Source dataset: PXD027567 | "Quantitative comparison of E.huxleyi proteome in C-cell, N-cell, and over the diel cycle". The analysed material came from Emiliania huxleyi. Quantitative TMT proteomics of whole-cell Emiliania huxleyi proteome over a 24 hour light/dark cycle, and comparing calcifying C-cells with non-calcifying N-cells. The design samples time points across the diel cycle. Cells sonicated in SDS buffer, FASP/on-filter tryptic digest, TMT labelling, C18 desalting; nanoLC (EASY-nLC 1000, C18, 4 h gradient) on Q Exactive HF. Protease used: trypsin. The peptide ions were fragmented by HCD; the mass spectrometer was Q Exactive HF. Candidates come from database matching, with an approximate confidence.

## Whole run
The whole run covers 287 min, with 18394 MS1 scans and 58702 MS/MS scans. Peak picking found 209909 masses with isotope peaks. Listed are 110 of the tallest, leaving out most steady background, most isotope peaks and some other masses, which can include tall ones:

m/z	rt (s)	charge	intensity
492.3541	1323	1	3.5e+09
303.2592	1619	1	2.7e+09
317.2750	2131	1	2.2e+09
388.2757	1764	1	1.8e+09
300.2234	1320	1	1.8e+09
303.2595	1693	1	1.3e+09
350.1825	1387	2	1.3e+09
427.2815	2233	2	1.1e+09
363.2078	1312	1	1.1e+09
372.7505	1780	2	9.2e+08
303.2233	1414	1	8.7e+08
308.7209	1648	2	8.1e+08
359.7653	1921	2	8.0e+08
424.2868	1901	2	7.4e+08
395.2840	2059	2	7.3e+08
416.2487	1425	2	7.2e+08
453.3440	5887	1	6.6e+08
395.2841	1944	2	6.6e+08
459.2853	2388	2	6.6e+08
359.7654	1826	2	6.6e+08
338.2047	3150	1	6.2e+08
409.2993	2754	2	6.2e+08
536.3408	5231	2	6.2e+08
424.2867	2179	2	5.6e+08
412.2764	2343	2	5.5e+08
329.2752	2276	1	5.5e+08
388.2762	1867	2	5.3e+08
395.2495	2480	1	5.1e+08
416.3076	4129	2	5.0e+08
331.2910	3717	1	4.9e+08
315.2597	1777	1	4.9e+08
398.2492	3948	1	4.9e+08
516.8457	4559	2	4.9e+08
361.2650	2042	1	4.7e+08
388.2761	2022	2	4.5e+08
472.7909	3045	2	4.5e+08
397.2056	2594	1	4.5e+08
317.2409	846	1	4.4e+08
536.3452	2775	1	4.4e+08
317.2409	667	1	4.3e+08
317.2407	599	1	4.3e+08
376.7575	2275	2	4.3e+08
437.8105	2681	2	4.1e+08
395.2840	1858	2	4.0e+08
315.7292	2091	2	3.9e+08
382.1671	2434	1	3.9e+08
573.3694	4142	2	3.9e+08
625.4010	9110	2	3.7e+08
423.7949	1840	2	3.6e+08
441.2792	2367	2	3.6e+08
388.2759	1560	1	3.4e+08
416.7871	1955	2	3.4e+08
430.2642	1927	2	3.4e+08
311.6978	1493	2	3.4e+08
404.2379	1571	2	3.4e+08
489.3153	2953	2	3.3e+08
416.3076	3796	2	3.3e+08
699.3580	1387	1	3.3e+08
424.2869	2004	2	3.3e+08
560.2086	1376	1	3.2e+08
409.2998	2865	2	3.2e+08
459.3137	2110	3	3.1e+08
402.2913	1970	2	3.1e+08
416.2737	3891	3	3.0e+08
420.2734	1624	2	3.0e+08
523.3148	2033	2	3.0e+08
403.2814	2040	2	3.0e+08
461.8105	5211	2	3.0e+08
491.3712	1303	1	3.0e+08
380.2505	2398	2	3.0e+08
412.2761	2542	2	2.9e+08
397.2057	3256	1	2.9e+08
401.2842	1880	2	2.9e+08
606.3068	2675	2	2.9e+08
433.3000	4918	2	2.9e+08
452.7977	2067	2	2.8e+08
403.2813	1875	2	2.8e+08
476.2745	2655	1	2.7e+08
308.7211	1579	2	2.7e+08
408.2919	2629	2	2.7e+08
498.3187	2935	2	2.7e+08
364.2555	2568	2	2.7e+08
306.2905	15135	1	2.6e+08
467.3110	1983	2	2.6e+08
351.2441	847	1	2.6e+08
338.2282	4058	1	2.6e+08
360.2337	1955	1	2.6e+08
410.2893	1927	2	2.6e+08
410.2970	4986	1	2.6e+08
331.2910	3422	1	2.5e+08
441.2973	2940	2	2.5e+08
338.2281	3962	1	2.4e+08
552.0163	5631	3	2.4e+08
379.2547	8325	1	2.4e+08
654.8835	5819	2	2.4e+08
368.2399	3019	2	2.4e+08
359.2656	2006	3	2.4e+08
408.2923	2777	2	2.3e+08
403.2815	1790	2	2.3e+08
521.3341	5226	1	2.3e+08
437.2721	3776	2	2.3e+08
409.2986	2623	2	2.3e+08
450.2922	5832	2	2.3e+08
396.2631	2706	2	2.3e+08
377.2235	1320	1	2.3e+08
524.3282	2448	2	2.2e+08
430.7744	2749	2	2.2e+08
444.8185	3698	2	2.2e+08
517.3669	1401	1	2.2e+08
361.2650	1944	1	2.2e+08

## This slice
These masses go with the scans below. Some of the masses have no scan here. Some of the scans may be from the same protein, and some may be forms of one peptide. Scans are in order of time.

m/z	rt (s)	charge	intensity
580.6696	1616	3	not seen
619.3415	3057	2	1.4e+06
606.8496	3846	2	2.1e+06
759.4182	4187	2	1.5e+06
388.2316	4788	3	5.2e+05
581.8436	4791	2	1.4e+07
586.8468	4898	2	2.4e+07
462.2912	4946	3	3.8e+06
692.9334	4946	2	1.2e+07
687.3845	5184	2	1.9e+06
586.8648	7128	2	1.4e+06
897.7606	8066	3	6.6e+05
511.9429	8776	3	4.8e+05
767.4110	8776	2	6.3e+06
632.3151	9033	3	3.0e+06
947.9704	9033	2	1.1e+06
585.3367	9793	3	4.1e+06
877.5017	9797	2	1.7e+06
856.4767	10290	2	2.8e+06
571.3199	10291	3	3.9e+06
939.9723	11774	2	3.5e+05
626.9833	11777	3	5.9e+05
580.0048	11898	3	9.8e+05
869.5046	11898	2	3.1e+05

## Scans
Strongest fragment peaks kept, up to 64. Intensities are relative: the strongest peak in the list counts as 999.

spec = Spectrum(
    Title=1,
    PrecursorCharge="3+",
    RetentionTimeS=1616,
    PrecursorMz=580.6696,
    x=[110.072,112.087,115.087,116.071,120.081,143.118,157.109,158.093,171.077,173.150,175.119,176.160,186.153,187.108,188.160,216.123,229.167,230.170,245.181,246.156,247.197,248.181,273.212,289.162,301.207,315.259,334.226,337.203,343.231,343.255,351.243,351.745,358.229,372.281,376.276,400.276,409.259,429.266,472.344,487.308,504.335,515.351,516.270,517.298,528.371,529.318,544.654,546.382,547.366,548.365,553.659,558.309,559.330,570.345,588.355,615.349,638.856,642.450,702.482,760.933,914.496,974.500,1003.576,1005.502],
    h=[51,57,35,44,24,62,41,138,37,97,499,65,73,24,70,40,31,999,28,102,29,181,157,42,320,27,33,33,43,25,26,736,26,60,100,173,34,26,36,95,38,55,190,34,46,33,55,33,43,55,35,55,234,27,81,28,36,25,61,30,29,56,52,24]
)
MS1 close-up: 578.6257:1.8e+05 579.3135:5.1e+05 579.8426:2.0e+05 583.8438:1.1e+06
Possible identities: unassigned

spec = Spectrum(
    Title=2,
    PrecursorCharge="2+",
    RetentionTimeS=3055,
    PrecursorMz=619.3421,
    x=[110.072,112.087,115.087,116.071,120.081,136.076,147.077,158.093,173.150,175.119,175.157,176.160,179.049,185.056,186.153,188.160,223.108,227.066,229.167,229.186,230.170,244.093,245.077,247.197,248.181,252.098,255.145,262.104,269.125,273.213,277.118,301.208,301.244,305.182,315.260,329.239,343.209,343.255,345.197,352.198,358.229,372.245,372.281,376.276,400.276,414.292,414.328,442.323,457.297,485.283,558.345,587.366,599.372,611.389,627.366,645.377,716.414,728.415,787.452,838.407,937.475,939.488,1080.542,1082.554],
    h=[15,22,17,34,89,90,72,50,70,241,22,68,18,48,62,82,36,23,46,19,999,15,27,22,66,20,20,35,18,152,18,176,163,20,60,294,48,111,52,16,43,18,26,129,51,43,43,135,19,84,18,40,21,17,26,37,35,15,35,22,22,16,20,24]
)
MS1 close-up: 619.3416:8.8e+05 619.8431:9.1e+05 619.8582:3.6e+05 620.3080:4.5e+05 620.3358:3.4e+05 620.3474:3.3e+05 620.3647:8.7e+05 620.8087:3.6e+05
Possible identities: {"[+229.1629]-AVGTSAAFER": 0.99}
Source protein: Uncharacterized protein (EHUX00137_LOCUS47734, A0A7S3U266)
Annotation:
- 175.119: y1
- 838.407: y8
- 937.475: y9
- 301.208: b1
- 400.276: b2
- 457.297: b3
- 558.345: b4
- 645.377: b5
- 716.414: b6
- 787.452: b7
- 158.093: y1-NH3
- 627.366: b5-H2O
- 273.213: a1
- 372.281: a2
- 112.087: immonium R-NH3
- 120.081: immonium F
- 230.170: tag ion

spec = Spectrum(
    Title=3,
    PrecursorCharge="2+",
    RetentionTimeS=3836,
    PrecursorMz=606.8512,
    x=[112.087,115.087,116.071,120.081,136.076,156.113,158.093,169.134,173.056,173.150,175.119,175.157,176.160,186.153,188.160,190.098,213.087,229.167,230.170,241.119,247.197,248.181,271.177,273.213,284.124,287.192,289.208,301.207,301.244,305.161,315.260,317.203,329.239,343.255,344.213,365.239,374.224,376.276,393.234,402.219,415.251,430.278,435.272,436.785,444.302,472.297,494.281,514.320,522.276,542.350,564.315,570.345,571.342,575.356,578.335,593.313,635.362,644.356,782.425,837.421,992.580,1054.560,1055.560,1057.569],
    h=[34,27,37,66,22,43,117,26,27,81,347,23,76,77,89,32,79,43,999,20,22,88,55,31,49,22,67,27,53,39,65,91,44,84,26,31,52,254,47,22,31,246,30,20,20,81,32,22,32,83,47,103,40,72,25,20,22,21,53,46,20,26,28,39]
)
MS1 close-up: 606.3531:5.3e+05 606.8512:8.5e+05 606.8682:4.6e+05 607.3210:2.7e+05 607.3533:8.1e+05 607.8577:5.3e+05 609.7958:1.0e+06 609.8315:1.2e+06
Possible identities: {"[+229.1629]-SGPVPDAALR selected as M+1": 0.95}
Source protein: Prolyl endopeptidase-like (EMIHUDRAFT_458072, R1E995)
Annotation:
- 175.119: y1
- 430.278: y4
- 317.203: b1
- 374.224: b2
- 570.345: b4
- 782.425: b6
- 158.093: y1-NH3
- 271.177: y2-NH3
- 289.208: a1
- 542.350: a4
- 284.124: PDA internal
- 112.087: immonium R-NH3
- 230.170: tag ion

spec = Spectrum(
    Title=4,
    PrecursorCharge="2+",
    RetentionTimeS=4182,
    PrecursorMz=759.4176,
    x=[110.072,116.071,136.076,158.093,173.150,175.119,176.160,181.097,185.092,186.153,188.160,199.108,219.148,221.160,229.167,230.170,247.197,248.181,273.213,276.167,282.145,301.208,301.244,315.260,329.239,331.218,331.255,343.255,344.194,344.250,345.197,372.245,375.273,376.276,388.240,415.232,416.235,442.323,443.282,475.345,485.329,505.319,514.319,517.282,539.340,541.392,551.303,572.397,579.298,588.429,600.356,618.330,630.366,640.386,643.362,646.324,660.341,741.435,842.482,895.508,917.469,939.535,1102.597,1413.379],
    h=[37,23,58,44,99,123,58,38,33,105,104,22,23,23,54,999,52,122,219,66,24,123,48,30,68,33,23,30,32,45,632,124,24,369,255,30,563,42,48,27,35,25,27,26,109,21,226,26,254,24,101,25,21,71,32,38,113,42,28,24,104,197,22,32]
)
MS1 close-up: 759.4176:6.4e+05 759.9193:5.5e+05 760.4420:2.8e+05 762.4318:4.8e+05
Possible identities: {"[+229.1629]-DAYPTTTYK[+229.1629]": 0.99}
Source protein: CRAL-TRIO domain-containing protein (EMIHUDRAFT_367313, R1CS89)
Annotation:
- 376.276: y1
- 539.340: y2
- 640.386: y3
- 741.435: y4
- 842.482: y5
- 939.535: y6
- 1102.597: y7
- 345.197: b1
- 416.235: b2
- 579.298: b3
- 388.240: a2
- 551.303: a3
- 181.097: PT-H2O internal
- 199.108: PT internal
- 136.076: immonium Y
- 230.170: tag ion

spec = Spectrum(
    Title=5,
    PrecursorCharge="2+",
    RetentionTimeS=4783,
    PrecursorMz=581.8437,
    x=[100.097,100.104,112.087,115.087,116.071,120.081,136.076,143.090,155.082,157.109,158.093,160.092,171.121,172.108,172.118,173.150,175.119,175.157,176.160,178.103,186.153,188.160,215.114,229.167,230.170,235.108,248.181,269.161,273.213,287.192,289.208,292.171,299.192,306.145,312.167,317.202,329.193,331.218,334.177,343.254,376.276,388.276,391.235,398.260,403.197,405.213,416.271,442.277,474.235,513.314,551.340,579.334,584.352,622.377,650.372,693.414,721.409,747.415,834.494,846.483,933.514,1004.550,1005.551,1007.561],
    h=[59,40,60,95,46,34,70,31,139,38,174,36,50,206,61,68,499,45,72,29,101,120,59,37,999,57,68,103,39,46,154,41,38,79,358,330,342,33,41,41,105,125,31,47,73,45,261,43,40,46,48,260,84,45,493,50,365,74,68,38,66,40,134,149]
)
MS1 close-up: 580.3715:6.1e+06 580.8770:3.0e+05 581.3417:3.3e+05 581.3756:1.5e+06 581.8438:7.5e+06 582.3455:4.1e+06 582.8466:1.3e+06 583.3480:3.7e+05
Possible identities: {"[+229.1629]-SVYAAIPGR": 0.99}
Source protein: Amine oxidase (EHUX00137_LOCUS34661, A0A7S3WW15)
Annotation:
- 175.119: y1
- 329.193: y3
- 442.277: y4
- 513.314: y5
- 584.352: y6
- 747.415: y7
- 846.483: y8
- 317.202: b1
- 416.271: b2
- 579.334: b3
- 650.372: b4
- 721.409: b5
- 834.494: b6
- 157.109: y1-H2O
- 158.093: y1-NH3
- 215.114: y2-NH3
- 312.167: y3-NH3
- 398.260: b2-H2O
- 289.208: a1
- 388.276: a2
- 551.340: a3
- 622.377: a4
- 693.414: a5
- 155.082: PG internal
- 235.108: YA internal
- 306.145: YAA internal
- 334.177: VYA internal
- 405.213: VYAA internal
- 112.087: immonium R-NH3
- 136.076: immonium Y
- 230.170: tag ion

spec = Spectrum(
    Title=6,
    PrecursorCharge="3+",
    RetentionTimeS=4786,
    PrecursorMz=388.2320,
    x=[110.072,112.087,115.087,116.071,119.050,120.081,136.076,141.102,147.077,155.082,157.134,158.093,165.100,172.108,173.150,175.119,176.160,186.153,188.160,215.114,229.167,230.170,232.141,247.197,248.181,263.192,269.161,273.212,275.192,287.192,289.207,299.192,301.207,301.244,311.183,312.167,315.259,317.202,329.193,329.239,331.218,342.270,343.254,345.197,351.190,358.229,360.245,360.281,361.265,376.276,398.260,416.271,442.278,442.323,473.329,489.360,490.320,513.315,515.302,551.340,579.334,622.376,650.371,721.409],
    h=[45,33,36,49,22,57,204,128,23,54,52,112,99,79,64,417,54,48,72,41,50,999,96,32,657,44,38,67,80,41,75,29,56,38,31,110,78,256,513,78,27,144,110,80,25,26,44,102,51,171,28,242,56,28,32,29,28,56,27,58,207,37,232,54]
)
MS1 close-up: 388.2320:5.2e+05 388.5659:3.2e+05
The same neutral mass as scan 5, at another charge and at about the same time. The peaks in common include that scan's b2, b3, b4, b5, y1, y3, y4 and y5.
Possible identities: {"[+229.1629]-SVYAAIPGR": 0.99}
Source protein: Amine oxidase (EHUX00137_LOCUS34661, A0A7S3WW15)
Annotation:
- 175.119: y1
- 232.141: y2
- 329.193: y3
- 165.100: y3 2+
- 442.278: y4
- 513.315: y5
- 317.202: b1
- 416.271: b2
- 579.334: b3
- 650.371: b4
- 721.409: b5
- 158.093: y1-NH3
- 215.114: y2-NH3
- 311.183: y3-H2O
- 312.167: y3-NH3
- 398.260: b2-H2O
- 289.207: a1
- 551.340: a3
- 622.376: a4
- 155.082: PG internal
- 112.087: immonium R-NH3
- 136.076: immonium Y
- 230.170: tag ion

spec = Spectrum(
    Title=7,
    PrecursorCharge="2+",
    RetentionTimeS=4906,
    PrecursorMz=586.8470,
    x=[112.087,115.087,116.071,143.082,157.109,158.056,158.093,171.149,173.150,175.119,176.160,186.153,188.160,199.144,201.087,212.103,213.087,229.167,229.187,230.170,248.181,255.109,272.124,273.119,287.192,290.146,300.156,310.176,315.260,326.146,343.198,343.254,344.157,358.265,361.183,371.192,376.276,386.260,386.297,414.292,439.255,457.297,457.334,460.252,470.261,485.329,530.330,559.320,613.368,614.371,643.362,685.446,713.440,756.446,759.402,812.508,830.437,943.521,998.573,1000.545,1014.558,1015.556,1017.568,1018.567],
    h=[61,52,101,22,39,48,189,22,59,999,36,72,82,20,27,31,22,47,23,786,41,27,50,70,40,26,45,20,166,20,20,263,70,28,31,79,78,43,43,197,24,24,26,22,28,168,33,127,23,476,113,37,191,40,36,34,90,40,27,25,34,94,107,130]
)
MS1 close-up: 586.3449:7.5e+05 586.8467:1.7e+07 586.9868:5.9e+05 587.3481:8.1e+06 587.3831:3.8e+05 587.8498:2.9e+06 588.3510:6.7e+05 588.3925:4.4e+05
Possible identities: {"[+229.1629]-LAAEVVADR": 0.99}
Source protein: Amine oxidase (EHUX00137_LOCUS34661, A0A7S3WW15)
Annotation:
- 175.119: y1
- 290.146: y2
- 361.183: y3
- 460.252: y4
- 559.320: y5
- 759.402: y7
- 830.437: y8
- 343.254: b1
- 414.292: b2
- 485.329: b3
- 614.371: b4
- 713.440: b5
- 812.508: b6
- 998.573: b8
- 157.109: y1-H2O
- 158.093: y1-NH3
- 273.119: y2-NH3
- 344.157: y3-NH3
- 315.260: a1
- 386.297: a2
- 457.334: a3
- 685.446: a5
- 115.087: AA-CO internal
- 143.082: AA internal
- 171.149: VV-CO internal
- 199.144: VV internal
- 201.087: AE internal
- 272.124: AAE internal
- 300.156: AEV internal
- 371.192: AAEV internal
- 112.087: immonium R-NH3
- 230.170: tag ion
Likely also present: [+229.1629]-GVAGELIER/2 at m/z 586.85, with b2 386.260, b3 457.297, y4 530.330, b5 643.362, b6 756.446

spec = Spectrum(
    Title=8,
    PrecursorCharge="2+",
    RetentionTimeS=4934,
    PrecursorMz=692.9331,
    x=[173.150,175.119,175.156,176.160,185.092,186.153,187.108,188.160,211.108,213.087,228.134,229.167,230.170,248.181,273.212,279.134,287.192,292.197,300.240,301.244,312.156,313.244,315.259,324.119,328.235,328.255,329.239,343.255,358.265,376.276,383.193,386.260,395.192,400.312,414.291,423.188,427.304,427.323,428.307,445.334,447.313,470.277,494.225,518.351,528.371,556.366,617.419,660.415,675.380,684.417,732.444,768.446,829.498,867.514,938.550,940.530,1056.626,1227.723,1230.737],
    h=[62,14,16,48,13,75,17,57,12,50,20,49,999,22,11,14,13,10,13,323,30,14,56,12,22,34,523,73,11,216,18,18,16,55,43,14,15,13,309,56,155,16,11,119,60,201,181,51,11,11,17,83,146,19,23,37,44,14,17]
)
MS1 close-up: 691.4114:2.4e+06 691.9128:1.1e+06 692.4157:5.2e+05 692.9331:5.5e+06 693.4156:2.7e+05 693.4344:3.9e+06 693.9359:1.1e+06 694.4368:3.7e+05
Possible identities: {"[+229.1629]-VVQPDVAAK[+229.1629]": 0.99}
Source protein: Amine oxidase (EHUX00137_LOCUS34661, A0A7S3WW15)
Annotation:
- 376.276: y1
- 447.313: y2
- 518.351: y3
- 617.419: y4
- 732.444: y5
- 829.498: y6
- 1056.626: y8
- 329.239: b1
- 428.307: b2
- 556.366: b3
- 768.446: b5
- 867.514: b6
- 938.550: b7
- 358.265: y1-H2O
- 940.530: y7-NH3
- 470.277: y7-H2O 2+
- 301.244: a1
- 400.312: a2
- 528.371: a3
- 684.417: prec-NH3 2+
- 185.092: PD-CO internal
- 213.087: PD internal
- 228.134: VQ internal
- 312.156: PDV internal
- 383.193: PDVA internal
- 230.170: tag ion

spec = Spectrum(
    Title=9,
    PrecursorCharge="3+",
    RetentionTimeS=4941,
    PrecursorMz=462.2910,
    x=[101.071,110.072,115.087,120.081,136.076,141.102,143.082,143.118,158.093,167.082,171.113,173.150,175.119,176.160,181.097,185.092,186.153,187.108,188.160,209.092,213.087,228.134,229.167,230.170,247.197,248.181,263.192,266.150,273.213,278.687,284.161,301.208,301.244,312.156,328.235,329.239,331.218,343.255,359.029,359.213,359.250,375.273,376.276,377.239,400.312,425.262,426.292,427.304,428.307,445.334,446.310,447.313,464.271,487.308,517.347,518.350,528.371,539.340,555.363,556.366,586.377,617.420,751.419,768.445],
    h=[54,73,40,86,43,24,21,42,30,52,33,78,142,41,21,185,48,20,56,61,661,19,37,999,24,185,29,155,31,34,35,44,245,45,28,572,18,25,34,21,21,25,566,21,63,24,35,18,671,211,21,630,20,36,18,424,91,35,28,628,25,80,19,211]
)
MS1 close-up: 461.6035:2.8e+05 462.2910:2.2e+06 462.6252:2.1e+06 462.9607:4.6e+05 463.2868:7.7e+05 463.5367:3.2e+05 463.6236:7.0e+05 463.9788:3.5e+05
The same neutral mass as scan 8, in a different charge state and at about the same time. Shared peaks include that scan's b1, b2, b3, b5, y1, y2, y3 and y4.
Possible identities: {"[+229.1629]-VVQPDVAAK[+229.1629]": 0.99}
Source protein: Amine oxidase (EHUX00137_LOCUS34661, A0A7S3WW15)
Annotation:
- 376.276: y1
- 447.313: y2
- 518.350: y3
- 617.420: y4
- 329.239: b1
- 428.307: b2
- 556.366: b3
- 768.445: b5
- 359.250: y1-NH3
- 539.340: b3-NH3
- 751.419: b5-NH3
- 301.244: a1
- 400.312: a2
- 528.371: a3
- 115.087: AA-CO internal
- 143.082: AA internal
- 143.118: VA-CO internal
- 171.113: VA internal
- 185.092: PD-CO internal
- 213.087: PD internal
- 228.134: VQ internal
- 312.156: PDV internal
- 101.071: immonium Q
- 230.170: tag ion

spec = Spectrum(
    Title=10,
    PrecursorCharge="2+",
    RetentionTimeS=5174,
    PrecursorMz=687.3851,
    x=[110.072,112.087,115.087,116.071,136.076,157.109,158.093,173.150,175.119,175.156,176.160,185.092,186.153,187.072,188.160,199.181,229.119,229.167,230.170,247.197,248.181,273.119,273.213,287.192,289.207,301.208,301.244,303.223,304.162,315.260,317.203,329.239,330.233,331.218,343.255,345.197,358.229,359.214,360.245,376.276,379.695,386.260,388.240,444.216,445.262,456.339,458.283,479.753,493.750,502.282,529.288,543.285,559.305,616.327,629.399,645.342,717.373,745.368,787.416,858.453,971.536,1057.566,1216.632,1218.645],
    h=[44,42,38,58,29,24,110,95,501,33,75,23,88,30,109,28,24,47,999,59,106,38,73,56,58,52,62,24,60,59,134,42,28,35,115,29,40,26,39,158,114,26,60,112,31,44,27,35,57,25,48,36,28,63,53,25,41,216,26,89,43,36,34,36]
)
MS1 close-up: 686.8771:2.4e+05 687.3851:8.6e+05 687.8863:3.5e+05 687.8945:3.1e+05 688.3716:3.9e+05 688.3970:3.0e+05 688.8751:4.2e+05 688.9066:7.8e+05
Possible identities: {"[+229.1629]-SAGGGGELLLDR": 0.99}
Source protein: CRAL-TRIO domain-containing protein (EMIHUDRAFT_367313, R1CS89)
Annotation:
- 175.119: y1
- 629.399: y5
- 1057.566: y11
- 529.288: y11 2+
- 317.203: b1
- 388.240: b2
- 445.262: b3
- 502.282: b4
- 559.305: b5
- 616.327: b6
- 745.368: b7
- 858.453: b8
- 971.536: b9
- 157.109: y1-H2O
- 158.093: y1-NH3
- 273.119: y2-NH3
- 289.207: a1
- 360.245: a2
- 717.373: a7
- 112.087: immonium R-NH3
- 230.170: tag ion

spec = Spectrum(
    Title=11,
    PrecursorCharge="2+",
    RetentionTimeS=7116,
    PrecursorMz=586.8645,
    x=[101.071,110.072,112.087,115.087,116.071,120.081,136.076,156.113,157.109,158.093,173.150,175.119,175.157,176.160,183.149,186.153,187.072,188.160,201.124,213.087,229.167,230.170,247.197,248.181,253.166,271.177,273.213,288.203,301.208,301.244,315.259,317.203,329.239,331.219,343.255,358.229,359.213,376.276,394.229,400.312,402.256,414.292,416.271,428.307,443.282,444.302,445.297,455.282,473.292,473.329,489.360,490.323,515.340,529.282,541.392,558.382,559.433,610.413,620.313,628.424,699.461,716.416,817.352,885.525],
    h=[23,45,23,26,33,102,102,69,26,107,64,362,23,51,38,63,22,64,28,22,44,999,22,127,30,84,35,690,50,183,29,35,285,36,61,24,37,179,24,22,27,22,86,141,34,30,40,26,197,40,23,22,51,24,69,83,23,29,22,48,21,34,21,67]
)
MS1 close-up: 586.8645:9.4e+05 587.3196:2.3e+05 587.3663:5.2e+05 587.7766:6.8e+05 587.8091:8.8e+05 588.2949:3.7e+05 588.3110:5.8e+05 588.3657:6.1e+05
Possible identities: {"[+229.1629]-VVLSAADIR": 0.90}
Source protein: Prolyl endopeptidase-like (EMIHUDRAFT_458072, R1E995)
Annotation:
- 175.119: y1
- 288.203: y2
- 329.239: b1
- 428.307: b2
- 541.392: b3
- 628.424: b4
- 699.461: b5
- 885.525: b7
- 157.109: y1-H2O
- 158.093: y1-NH3
- 271.177: y2-NH3
- 610.413: b4-H2O
- 301.244: a1
- 400.312: a2
- 112.087: immonium R-NH3
- 230.170: tag ion

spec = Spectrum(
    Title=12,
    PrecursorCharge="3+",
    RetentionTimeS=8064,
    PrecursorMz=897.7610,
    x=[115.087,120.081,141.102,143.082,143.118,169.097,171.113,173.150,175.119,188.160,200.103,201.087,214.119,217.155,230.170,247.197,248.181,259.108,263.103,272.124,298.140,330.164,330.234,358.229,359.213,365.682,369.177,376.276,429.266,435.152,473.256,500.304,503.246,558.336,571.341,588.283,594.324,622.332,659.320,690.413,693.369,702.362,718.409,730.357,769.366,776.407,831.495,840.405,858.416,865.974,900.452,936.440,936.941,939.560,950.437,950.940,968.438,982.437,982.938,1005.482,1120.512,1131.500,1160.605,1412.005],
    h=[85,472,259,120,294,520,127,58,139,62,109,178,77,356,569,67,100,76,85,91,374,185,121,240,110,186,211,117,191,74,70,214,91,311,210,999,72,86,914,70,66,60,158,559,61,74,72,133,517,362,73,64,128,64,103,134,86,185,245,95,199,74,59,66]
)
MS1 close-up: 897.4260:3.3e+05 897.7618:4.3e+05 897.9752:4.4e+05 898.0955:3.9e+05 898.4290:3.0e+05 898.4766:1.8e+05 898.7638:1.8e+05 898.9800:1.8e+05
Possible identities: {"[+229.1629]-ENDAAQFDGDEAM[+15.9949]RPAPAEAAAVV selected as M+1": 0.90}
Source protein: Amine oxidase (EHUX00137_LOCUS34661, A0A7S3WW15)
Annotation:
- 217.155: y2
- 359.213: b1
- 473.256: b2
- 588.283: b3
- 659.320: b4
- 730.357: b5
- 858.416: b6
- 1005.482: b7
- 1120.512: b8
- 982.437: b16 2+
- 840.405: b6-H2O
- 702.362: a5
- 214.119: AAA internal
- 272.124: AEA internal
- 298.140: PAE internal
- 369.177: APAE internal
- 435.152: FDGD internal
- 120.081: immonium F
- 230.170: tag ion
- 982.938: b16 2+ iso1

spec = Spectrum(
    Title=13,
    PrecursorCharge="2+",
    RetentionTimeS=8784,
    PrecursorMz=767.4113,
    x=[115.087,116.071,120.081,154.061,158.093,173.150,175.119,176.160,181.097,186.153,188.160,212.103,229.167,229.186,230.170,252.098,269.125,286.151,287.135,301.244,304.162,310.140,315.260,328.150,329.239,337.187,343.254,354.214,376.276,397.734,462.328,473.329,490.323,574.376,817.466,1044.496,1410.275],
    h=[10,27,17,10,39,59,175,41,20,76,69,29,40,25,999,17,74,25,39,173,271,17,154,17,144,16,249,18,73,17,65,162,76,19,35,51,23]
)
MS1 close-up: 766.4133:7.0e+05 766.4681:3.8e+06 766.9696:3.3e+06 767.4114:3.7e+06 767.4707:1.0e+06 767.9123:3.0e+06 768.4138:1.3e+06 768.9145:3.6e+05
Possible identities: {"[+229.1629]-LFPTEIANDER": 0.99}
Source protein: Amine oxidase (EHUX00137_LOCUS34661, A0A7S3WW15)
Annotation:
- 175.119: y1
- 304.162: y2
- 1044.496: y9
- 343.254: b1
- 490.323: b2
- 817.466: b5
- 158.093: y1-NH3
- 286.151: y2-H2O
- 287.135: y2-NH3
- 315.260: a1
- 462.328: a2
- 310.140: PTE-H2O internal
- 328.150: PTE internal
- 120.081: immonium F
- 230.170: tag ion

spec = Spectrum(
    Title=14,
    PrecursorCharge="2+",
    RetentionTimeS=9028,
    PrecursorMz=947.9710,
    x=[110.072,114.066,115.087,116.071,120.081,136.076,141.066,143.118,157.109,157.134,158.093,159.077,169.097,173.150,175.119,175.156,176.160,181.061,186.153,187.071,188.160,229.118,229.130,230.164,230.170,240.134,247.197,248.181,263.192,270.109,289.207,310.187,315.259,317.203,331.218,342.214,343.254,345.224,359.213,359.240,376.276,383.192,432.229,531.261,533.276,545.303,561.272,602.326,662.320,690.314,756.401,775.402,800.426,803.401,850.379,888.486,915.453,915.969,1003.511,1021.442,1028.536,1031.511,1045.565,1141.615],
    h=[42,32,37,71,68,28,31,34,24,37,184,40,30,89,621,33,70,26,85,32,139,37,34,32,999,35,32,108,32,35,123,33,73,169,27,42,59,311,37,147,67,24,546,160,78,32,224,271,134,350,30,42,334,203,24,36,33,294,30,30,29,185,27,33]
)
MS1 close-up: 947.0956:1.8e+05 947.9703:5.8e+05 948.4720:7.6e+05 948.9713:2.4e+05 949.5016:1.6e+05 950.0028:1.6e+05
Possible identities: {"[+229.1629]-SDEEIIDATM[+15.9949]GELAR": 0.99}
Source protein: Amine oxidase (EHUX00137_LOCUS34661, A0A7S3WW15)
Annotation:
- 175.119: y1
- 359.240: y3
- 545.303: y5
- 317.203: b1
- 432.229: b2
- 561.272: b3
- 690.314: b4
- 803.401: b5
- 1031.511: b7
- 157.109: y1-H2O
- 158.093: y1-NH3
- 229.130: y2-NH3
- 342.214: y3-NH3
- 800.426: y8-CH4SO
- 915.453: y9-CH4SO
- 1028.536: y10-CH4SO
- 1141.615: y11-CH4SO
- 289.207: a1
- 533.276: a3
- 662.320: a4
- 775.402: a5
- 1003.511: a7
- 915.969: prec-CH4SO 2+
- 159.077: DA-CO internal
- 187.071: DA internal
- 229.118: ID internal
- 230.170: tag ion

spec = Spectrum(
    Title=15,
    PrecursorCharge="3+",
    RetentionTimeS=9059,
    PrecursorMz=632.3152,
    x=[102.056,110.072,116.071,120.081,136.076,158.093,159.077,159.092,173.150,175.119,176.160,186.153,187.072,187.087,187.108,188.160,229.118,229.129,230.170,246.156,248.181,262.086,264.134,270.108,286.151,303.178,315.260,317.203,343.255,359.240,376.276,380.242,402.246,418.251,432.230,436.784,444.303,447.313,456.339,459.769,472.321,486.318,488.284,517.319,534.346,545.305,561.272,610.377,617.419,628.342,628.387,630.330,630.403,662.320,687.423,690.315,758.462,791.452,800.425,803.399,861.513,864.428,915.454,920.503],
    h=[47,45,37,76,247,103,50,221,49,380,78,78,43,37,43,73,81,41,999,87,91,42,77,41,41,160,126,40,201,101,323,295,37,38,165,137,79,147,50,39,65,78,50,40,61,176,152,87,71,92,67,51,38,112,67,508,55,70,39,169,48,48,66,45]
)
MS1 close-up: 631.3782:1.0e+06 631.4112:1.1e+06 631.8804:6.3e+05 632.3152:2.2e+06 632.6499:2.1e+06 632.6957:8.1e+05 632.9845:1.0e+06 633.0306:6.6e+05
Same neutral mass as scan 14, in a different charge state. Shared peaks include that scan's b1, b2, b3, b4, b5, y1, y3 and y5.
Possible identities: {"[+229.1629]-SDEEIIDATM[+15.9949]GELAR": 0.99}
Source protein: Amine oxidase (EHUX00137_LOCUS34661, A0A7S3WW15)
Annotation:
- 175.119: y1
- 246.156: y2
- 359.240: y3
- 488.284: y4
- 545.305: y5
- 864.428: y8
- 317.203: b1
- 432.230: b2
- 561.272: b3
- 690.315: b4
- 803.399: b5
- 158.093: y1-NH3
- 229.129: y2-NH3
- 628.342: y6-CH4SO
- 800.425: y8-CH4SO
- 915.454: y9-CH4SO
- 662.320: a4
- 102.056: immonium E
- 230.170: tag ion

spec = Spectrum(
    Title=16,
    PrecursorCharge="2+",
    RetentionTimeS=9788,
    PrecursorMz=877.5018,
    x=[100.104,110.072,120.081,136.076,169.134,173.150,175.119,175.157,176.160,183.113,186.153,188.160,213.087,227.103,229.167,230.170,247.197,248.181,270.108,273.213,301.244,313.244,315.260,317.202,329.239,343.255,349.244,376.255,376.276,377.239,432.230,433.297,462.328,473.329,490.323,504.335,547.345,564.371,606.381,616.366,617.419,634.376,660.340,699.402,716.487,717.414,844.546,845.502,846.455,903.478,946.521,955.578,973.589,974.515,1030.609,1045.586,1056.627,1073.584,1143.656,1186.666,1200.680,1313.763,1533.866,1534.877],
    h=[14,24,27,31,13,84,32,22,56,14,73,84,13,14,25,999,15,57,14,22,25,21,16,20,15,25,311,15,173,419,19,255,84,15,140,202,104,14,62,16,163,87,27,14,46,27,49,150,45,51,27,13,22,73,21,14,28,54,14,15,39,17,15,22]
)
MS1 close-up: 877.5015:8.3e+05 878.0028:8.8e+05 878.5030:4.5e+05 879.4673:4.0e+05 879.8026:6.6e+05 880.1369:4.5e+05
Possible identities: {"[+229.1629]-FLGSM[+15.9949]EGAVLAGK[+229.1629]": 0.99}
Source protein: Amine oxidase (EHUX00137_LOCUS34661, A0A7S3WW15)
Annotation:
- 376.276: y1
- 433.297: y2
- 504.335: y3
- 617.419: y4
- 716.487: y5
- 844.546: y7
- 973.589: y8
- 377.239: b1
- 490.323: b2
- 547.345: b3
- 634.376: b4
- 955.578: y8-H2O
- 1056.627: y9-CH4SO
- 1143.656: y10-CH4SO
- 1200.680: y11-CH4SO
- 1313.763: y12-CH4SO
- 616.366: b4-H2O
- 717.414: b5-CH4SO
- 846.455: b6-CH4SO
- 903.478: b7-CH4SO
- 974.515: b8-CH4SO
- 1073.584: b9-CH4SO
- 1186.666: b10-CH4SO
- 349.244: a1
- 462.328: a2
- 606.381: a4
- 845.502: prec-CH4SO 2+
- 120.081: immonium F
- 230.170: tag ion

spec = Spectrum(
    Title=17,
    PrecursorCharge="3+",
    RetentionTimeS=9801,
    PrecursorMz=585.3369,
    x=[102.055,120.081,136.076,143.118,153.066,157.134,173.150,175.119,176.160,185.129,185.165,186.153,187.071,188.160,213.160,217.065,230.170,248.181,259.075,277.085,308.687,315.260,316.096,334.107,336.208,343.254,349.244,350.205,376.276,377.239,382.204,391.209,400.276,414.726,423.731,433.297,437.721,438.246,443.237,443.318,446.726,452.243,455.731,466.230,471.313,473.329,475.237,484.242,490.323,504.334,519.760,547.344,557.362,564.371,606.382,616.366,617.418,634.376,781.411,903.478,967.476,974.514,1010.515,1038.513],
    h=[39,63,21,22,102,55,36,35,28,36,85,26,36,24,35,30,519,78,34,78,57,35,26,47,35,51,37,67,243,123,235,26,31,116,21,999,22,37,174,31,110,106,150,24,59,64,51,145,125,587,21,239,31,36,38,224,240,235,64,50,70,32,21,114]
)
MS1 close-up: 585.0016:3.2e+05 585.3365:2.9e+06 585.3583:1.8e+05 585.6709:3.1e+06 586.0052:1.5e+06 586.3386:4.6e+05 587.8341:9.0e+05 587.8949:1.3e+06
The same neutral mass as scan 16, at another charge and at about the same time. The peaks in common include scan 16's b1, b2, b3, b4, y1, y2, y3 and y4.
Possible identities: {"[+229.1629]-FLGSM[+15.9949]EGAVLAGK[+229.1629]": 0.99}
Source protein: Amine oxidase (EHUX00137_LOCUS34661, A0A7S3WW15)
Annotation:
- 376.276: y1
- 433.297: y2
- 504.334: y3
- 617.418: y4
- 377.239: b1
- 490.323: b2
- 547.344: b3
- 634.376: b4
- 781.411: b5
- 967.476: b7
- 1038.513: b8
- 616.366: b4-H2O
- 903.478: b7-CH4SO
- 974.514: b8-CH4SO
- 349.244: a1
- 606.382: a4
- 1010.515: a8
- 157.134: LA-CO internal
- 185.129: LA internal
- 185.165: VL-CO internal
- 187.071: EG internal
- 213.160: VL internal
- 259.075: M[+15.9949]E-H2O internal
- 277.085: M[+15.9949]E internal
- 316.096: M[+15.9949]EG-H2O internal
- 334.107: M[+15.9949]EG internal
- 102.055: immonium E
- 120.081: immonium F
- 230.170: tag ion

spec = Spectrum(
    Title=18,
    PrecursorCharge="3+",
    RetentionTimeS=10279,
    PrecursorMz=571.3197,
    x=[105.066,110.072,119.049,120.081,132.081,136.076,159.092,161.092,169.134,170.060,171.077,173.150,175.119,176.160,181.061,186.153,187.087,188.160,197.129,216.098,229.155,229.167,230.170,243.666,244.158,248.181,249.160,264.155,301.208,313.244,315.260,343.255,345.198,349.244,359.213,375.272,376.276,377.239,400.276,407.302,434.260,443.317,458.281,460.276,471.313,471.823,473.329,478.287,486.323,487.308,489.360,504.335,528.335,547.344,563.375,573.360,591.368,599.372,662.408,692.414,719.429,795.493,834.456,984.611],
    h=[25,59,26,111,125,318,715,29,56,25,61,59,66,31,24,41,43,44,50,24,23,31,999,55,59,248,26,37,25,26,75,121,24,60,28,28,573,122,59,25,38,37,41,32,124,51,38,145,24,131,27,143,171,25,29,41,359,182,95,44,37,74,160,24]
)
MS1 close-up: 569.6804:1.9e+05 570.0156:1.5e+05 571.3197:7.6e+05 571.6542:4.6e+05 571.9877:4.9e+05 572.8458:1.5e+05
Possible identities: {"[+229.1629]-FTLAGDWTSQK[+229.1629]": 0.99}
Source protein: Amine oxidase (EHUX00137_LOCUS34661, A0A7S3WW15)
Annotation:
- 376.276: y1
- 504.335: y2
- 692.414: y4
- 377.239: b1
- 478.287: b2
- 591.368: b3
- 662.408: b4
- 719.429: b5
- 834.456: b6
- 486.323: y2-H2O
- 487.308: y2-NH3
- 244.158: y2-NH3 2+
- 460.276: b2-H2O
- 573.360: b3-H2O
- 349.244: a1
- 563.375: a3
- 216.098: SQ internal
- 120.081: immonium F
- 159.092: immonium W
- 230.170: tag ion

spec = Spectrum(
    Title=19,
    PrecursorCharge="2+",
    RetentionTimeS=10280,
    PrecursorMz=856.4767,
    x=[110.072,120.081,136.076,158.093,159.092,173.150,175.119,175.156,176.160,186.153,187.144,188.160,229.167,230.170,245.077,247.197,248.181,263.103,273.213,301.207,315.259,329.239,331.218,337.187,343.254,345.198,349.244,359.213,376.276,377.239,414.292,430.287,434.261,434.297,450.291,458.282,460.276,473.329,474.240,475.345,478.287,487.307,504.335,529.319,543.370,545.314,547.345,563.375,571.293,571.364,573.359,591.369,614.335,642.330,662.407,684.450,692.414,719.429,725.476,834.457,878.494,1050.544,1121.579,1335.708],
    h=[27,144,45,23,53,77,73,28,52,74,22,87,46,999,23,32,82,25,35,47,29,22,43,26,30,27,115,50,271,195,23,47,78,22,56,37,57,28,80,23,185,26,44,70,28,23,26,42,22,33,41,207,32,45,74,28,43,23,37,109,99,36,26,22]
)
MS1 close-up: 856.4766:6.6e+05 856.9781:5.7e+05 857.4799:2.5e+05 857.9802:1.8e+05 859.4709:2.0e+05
The same neutral mass as scan 18, in a different charge state and at about the same time. Shared peaks include that scan's b2, b3, b4, b5, b6, y1, y2 and y4.
Possible identities: {"[+229.1629]-FTLAGDWTSQK[+229.1629]": 0.99}
Source protein: Amine oxidase (EHUX00137_LOCUS34661, A0A7S3WW15)
Annotation:
- 376.276: y1
- 504.335: y2
- 692.414: y4
- 878.494: y5
- 1050.544: y7
- 1335.708: y10
- 377.239: b1
- 478.287: b2
- 591.369: b3
- 662.407: b4
- 719.429: b5
- 834.457: b6
- 1121.579: b8
- 487.307: y2-NH3
- 460.276: b2-H2O
- 573.359: b3-H2O
- 349.244: a1
- 450.291: a2
- 563.375: a3
- 120.081: immonium F
- 159.092: immonium W
- 230.170: tag ion

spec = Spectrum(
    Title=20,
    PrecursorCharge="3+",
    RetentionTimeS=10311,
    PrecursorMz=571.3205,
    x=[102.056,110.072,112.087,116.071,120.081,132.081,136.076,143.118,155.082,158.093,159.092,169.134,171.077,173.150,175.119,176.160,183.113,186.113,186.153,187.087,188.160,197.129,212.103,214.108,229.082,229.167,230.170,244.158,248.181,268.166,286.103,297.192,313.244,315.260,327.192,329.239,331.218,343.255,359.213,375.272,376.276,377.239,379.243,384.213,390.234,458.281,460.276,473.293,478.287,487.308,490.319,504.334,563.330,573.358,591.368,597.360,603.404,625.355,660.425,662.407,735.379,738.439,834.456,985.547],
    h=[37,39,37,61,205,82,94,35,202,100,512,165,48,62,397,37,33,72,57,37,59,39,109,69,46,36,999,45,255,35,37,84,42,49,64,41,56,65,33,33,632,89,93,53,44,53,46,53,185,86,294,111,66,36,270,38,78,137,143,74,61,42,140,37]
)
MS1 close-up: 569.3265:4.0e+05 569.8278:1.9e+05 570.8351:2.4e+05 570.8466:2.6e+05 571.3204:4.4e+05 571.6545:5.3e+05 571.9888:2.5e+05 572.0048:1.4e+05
Same neutral mass as scan 19, at another charge. The peaks in common include that scan's b1, b2, b3, b4, b6, y1 and y2.
Possible identities: {"[+229.1629]-FTLAGDWTSQK[+229.1629]": 0.99}
Source protein: Amine oxidase (EHUX00137_LOCUS34661, A0A7S3WW15)
Annotation:
- 376.276: y1
- 504.334: y2
- 377.239: b1
- 478.287: b2
- 591.368: b3
- 662.407: b4
- 834.456: b6
- 487.308: y2-NH3
- 244.158: y2-NH3 2+
- 460.276: b2-H2O
- 573.358: b3-H2O
- 120.081: immonium F
- 159.092: immonium W
- 230.170: tag ion

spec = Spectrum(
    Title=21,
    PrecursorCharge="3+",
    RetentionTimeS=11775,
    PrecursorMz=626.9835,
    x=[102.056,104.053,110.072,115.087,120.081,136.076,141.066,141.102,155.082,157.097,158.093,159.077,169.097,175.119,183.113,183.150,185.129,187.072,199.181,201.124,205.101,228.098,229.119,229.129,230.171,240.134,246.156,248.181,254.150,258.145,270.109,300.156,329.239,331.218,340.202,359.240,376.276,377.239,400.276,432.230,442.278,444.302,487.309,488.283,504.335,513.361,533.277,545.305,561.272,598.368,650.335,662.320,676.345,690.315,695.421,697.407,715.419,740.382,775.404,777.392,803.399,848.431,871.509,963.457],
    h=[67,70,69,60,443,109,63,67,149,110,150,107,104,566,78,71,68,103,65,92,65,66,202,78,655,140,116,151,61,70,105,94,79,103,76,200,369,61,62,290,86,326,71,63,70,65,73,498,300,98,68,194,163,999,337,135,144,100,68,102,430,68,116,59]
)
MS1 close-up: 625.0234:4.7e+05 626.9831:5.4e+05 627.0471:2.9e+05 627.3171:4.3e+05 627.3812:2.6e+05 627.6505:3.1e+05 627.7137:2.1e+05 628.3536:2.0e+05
Compared with scan 15, this peptide measures about 16.00 Da lighter. The peaks in common include scan 15's b3, b4, b5, y1, y2, y3, y4 and y5. Moved by the same mass: that scan's y8 to 848.431.
Possible identities: {"[+229.1629]-SDEEIIDATMGELAR": 0.99}
Source protein: Amine oxidase (EHUX00137_LOCUS34661, A0A7S3WW15)
Annotation:
- 175.119: y1
- 246.156: y2
- 359.240: y3
- 488.283: y4
- 545.305: y5
- 676.345: y6
- 777.392: y7
- 848.431: y8
- 963.457: y9
- 432.230: b2
- 561.272: b3
- 690.315: b4
- 803.399: b5
- 158.093: y1-NH3
- 229.129: y2-NH3
- 533.277: a3
- 662.320: a4
- 775.404: a5
- 159.077: DA-CO internal
- 185.129: LA internal
- 187.072: DA internal
- 201.124: ID-CO internal
- 229.119: ID internal
- 300.156: IDA internal
- 102.056: immonium E
- 104.053: immonium M
- 230.171: tag ion
Likely also present: [+229.1629]-TLPSSVGVTLPGVGPLR/3 at m/z 627.05, with y4 442.278, b2 444.302, y6 598.368, y7 695.421, b5 715.419, b7 871.509

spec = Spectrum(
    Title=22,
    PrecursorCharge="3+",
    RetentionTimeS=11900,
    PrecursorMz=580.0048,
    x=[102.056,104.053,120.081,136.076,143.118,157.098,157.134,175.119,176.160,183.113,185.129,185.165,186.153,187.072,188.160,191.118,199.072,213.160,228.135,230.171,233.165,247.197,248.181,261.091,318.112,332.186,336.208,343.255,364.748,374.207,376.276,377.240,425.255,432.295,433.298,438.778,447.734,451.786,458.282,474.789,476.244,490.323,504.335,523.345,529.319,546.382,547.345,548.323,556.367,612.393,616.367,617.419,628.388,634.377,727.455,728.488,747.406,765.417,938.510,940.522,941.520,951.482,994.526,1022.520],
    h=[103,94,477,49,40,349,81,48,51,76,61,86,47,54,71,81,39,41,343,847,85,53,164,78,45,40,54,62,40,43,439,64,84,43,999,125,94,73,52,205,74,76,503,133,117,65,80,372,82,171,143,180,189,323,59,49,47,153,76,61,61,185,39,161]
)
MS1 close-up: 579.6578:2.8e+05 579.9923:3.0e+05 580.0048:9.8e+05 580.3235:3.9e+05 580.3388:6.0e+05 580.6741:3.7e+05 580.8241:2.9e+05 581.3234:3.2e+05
Against scan 17, the neutral mass is about 16.00 Da lighter. Recurring here: that scan's b1, b2, b3, b4, y1, y2, y3 and y4. Moved by the same mass: that scan's b5 to 765.417, b7 to 951.482, b8 to 1022.520.
Possible identities: {"[+229.1629]-FLGSMEGAVLAGK[+229.1629]": 0.99}
Source protein: Amine oxidase (EHUX00137_LOCUS34661, A0A7S3WW15)
Annotation:
- 376.276: y1
- 433.298: y2
- 504.335: y3
- 617.419: y4
- 377.240: b1
- 490.323: b2
- 547.345: b3
- 634.377: b4
- 765.417: b5
- 951.482: b7
- 1022.520: b8
- 616.367: b4-H2O
- 747.406: b5-H2O
- 994.526: a8
- 157.134: LA-CO internal
- 185.129: LA internal
- 185.165: VL-CO internal
- 187.072: EG internal
- 213.160: VL internal
- 228.135: GAV internal
- 261.091: ME internal
- 318.112: MEG internal
- 102.056: immonium E
- 104.053: immonium M
- 120.081: immonium F
- 230.171: tag ion

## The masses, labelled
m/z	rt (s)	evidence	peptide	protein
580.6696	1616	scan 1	not assigned	-
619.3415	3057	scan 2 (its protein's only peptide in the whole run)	[+229.1629]-AVGTSAAFER	Uncharacterized protein (A0A7S3U266) (rests on one peptide)
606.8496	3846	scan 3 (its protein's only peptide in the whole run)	[+229.1629]-SGPVPDAALR selected as M+1	Prolyl endopeptidase-like (R1E995) (rests on one peptide)
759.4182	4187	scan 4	[+229.1629]-DAYPTTTYK[+229.1629]	CRAL-TRIO domain-containing protein (R1CS89)
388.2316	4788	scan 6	[+229.1629]-SVYAAIPGR	Amine oxidase (A0A7S3WW15)
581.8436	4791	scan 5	[+229.1629]-SVYAAIPGR	Amine oxidase (A0A7S3WW15)
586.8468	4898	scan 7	[+229.1629]-LAAEVVADR	Amine oxidase (A0A7S3WW15)
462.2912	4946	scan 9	[+229.1629]-VVQPDVAAK[+229.1629]	Amine oxidase (A0A7S3WW15)
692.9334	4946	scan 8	[+229.1629]-VVQPDVAAK[+229.1629]	Amine oxidase (A0A7S3WW15)
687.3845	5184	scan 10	[+229.1629]-SAGGGGELLLDR	CRAL-TRIO domain-containing protein (R1CS89)
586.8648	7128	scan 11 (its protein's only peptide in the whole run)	[+229.1629]-VVLSAADIR	Prolyl endopeptidase-like (R1E995) (rests on one peptide)
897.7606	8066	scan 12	[+229.1629]-ENDAAQFDGDEAM[+15.9949]RPAPAEAAAVV selected as M+1	Amine oxidase (A0A7S3WW15)
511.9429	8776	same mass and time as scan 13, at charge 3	[+229.1629]-LFPTEIANDER	Amine oxidase (A0A7S3WW15)
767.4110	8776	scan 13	[+229.1629]-LFPTEIANDER	Amine oxidase (A0A7S3WW15)
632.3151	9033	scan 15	[+229.1629]-SDEEIIDATM[+15.9949]GELAR	Amine oxidase (A0A7S3WW15)
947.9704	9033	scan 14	[+229.1629]-SDEEIIDATM[+15.9949]GELAR	Amine oxidase (A0A7S3WW15)
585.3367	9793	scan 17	[+229.1629]-FLGSM[+15.9949]EGAVLAGK[+229.1629]	Amine oxidase (A0A7S3WW15)
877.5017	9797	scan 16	[+229.1629]-FLGSM[+15.9949]EGAVLAGK[+229.1629]	Amine oxidase (A0A7S3WW15)
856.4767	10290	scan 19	[+229.1629]-FTLAGDWTSQK[+229.1629]	Amine oxidase (A0A7S3WW15)
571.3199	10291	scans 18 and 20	[+229.1629]-FTLAGDWTSQK[+229.1629]	Amine oxidase (A0A7S3WW15)
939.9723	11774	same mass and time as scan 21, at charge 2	[+229.1629]-SDEEIIDATMGELAR	Amine oxidase (A0A7S3WW15)
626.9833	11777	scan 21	[+229.1629]-SDEEIIDATMGELAR	Amine oxidase (A0A7S3WW15)
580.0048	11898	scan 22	[+229.1629]-FLGSMEGAVLAGK[+229.1629]	Amine oxidase (A0A7S3WW15)
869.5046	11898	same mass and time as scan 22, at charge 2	[+229.1629]-FLGSMEGAVLAGK[+229.1629]	Amine oxidase (A0A7S3WW15)

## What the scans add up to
- Scans 3 and 11: 2 peptides of Prolyl endopeptidase-like (EMIHUDRAFT_458072, R1E995). These scans cover residues 2-10 and 137-146 of its 705 residues.
- Scans 4 and 10: 2 peptides of CRAL-TRIO domain-containing protein (EMIHUDRAFT_367313, R1CS89). These scans cover residues 220-231 and 322-330 of its 391 residues.
- Scans 5, 6, 7, 8, 9, 12, 13, 14, 15, 16, 17, 18, 19, 20, 21 and 22: 8 peptides of Amine oxidase (EHUX00137_LOCUS34661, A0A7S3WW15). These scans cover residues 445-470, 496-504, 518-550, 561-569 and 603-626 of its 626 residues.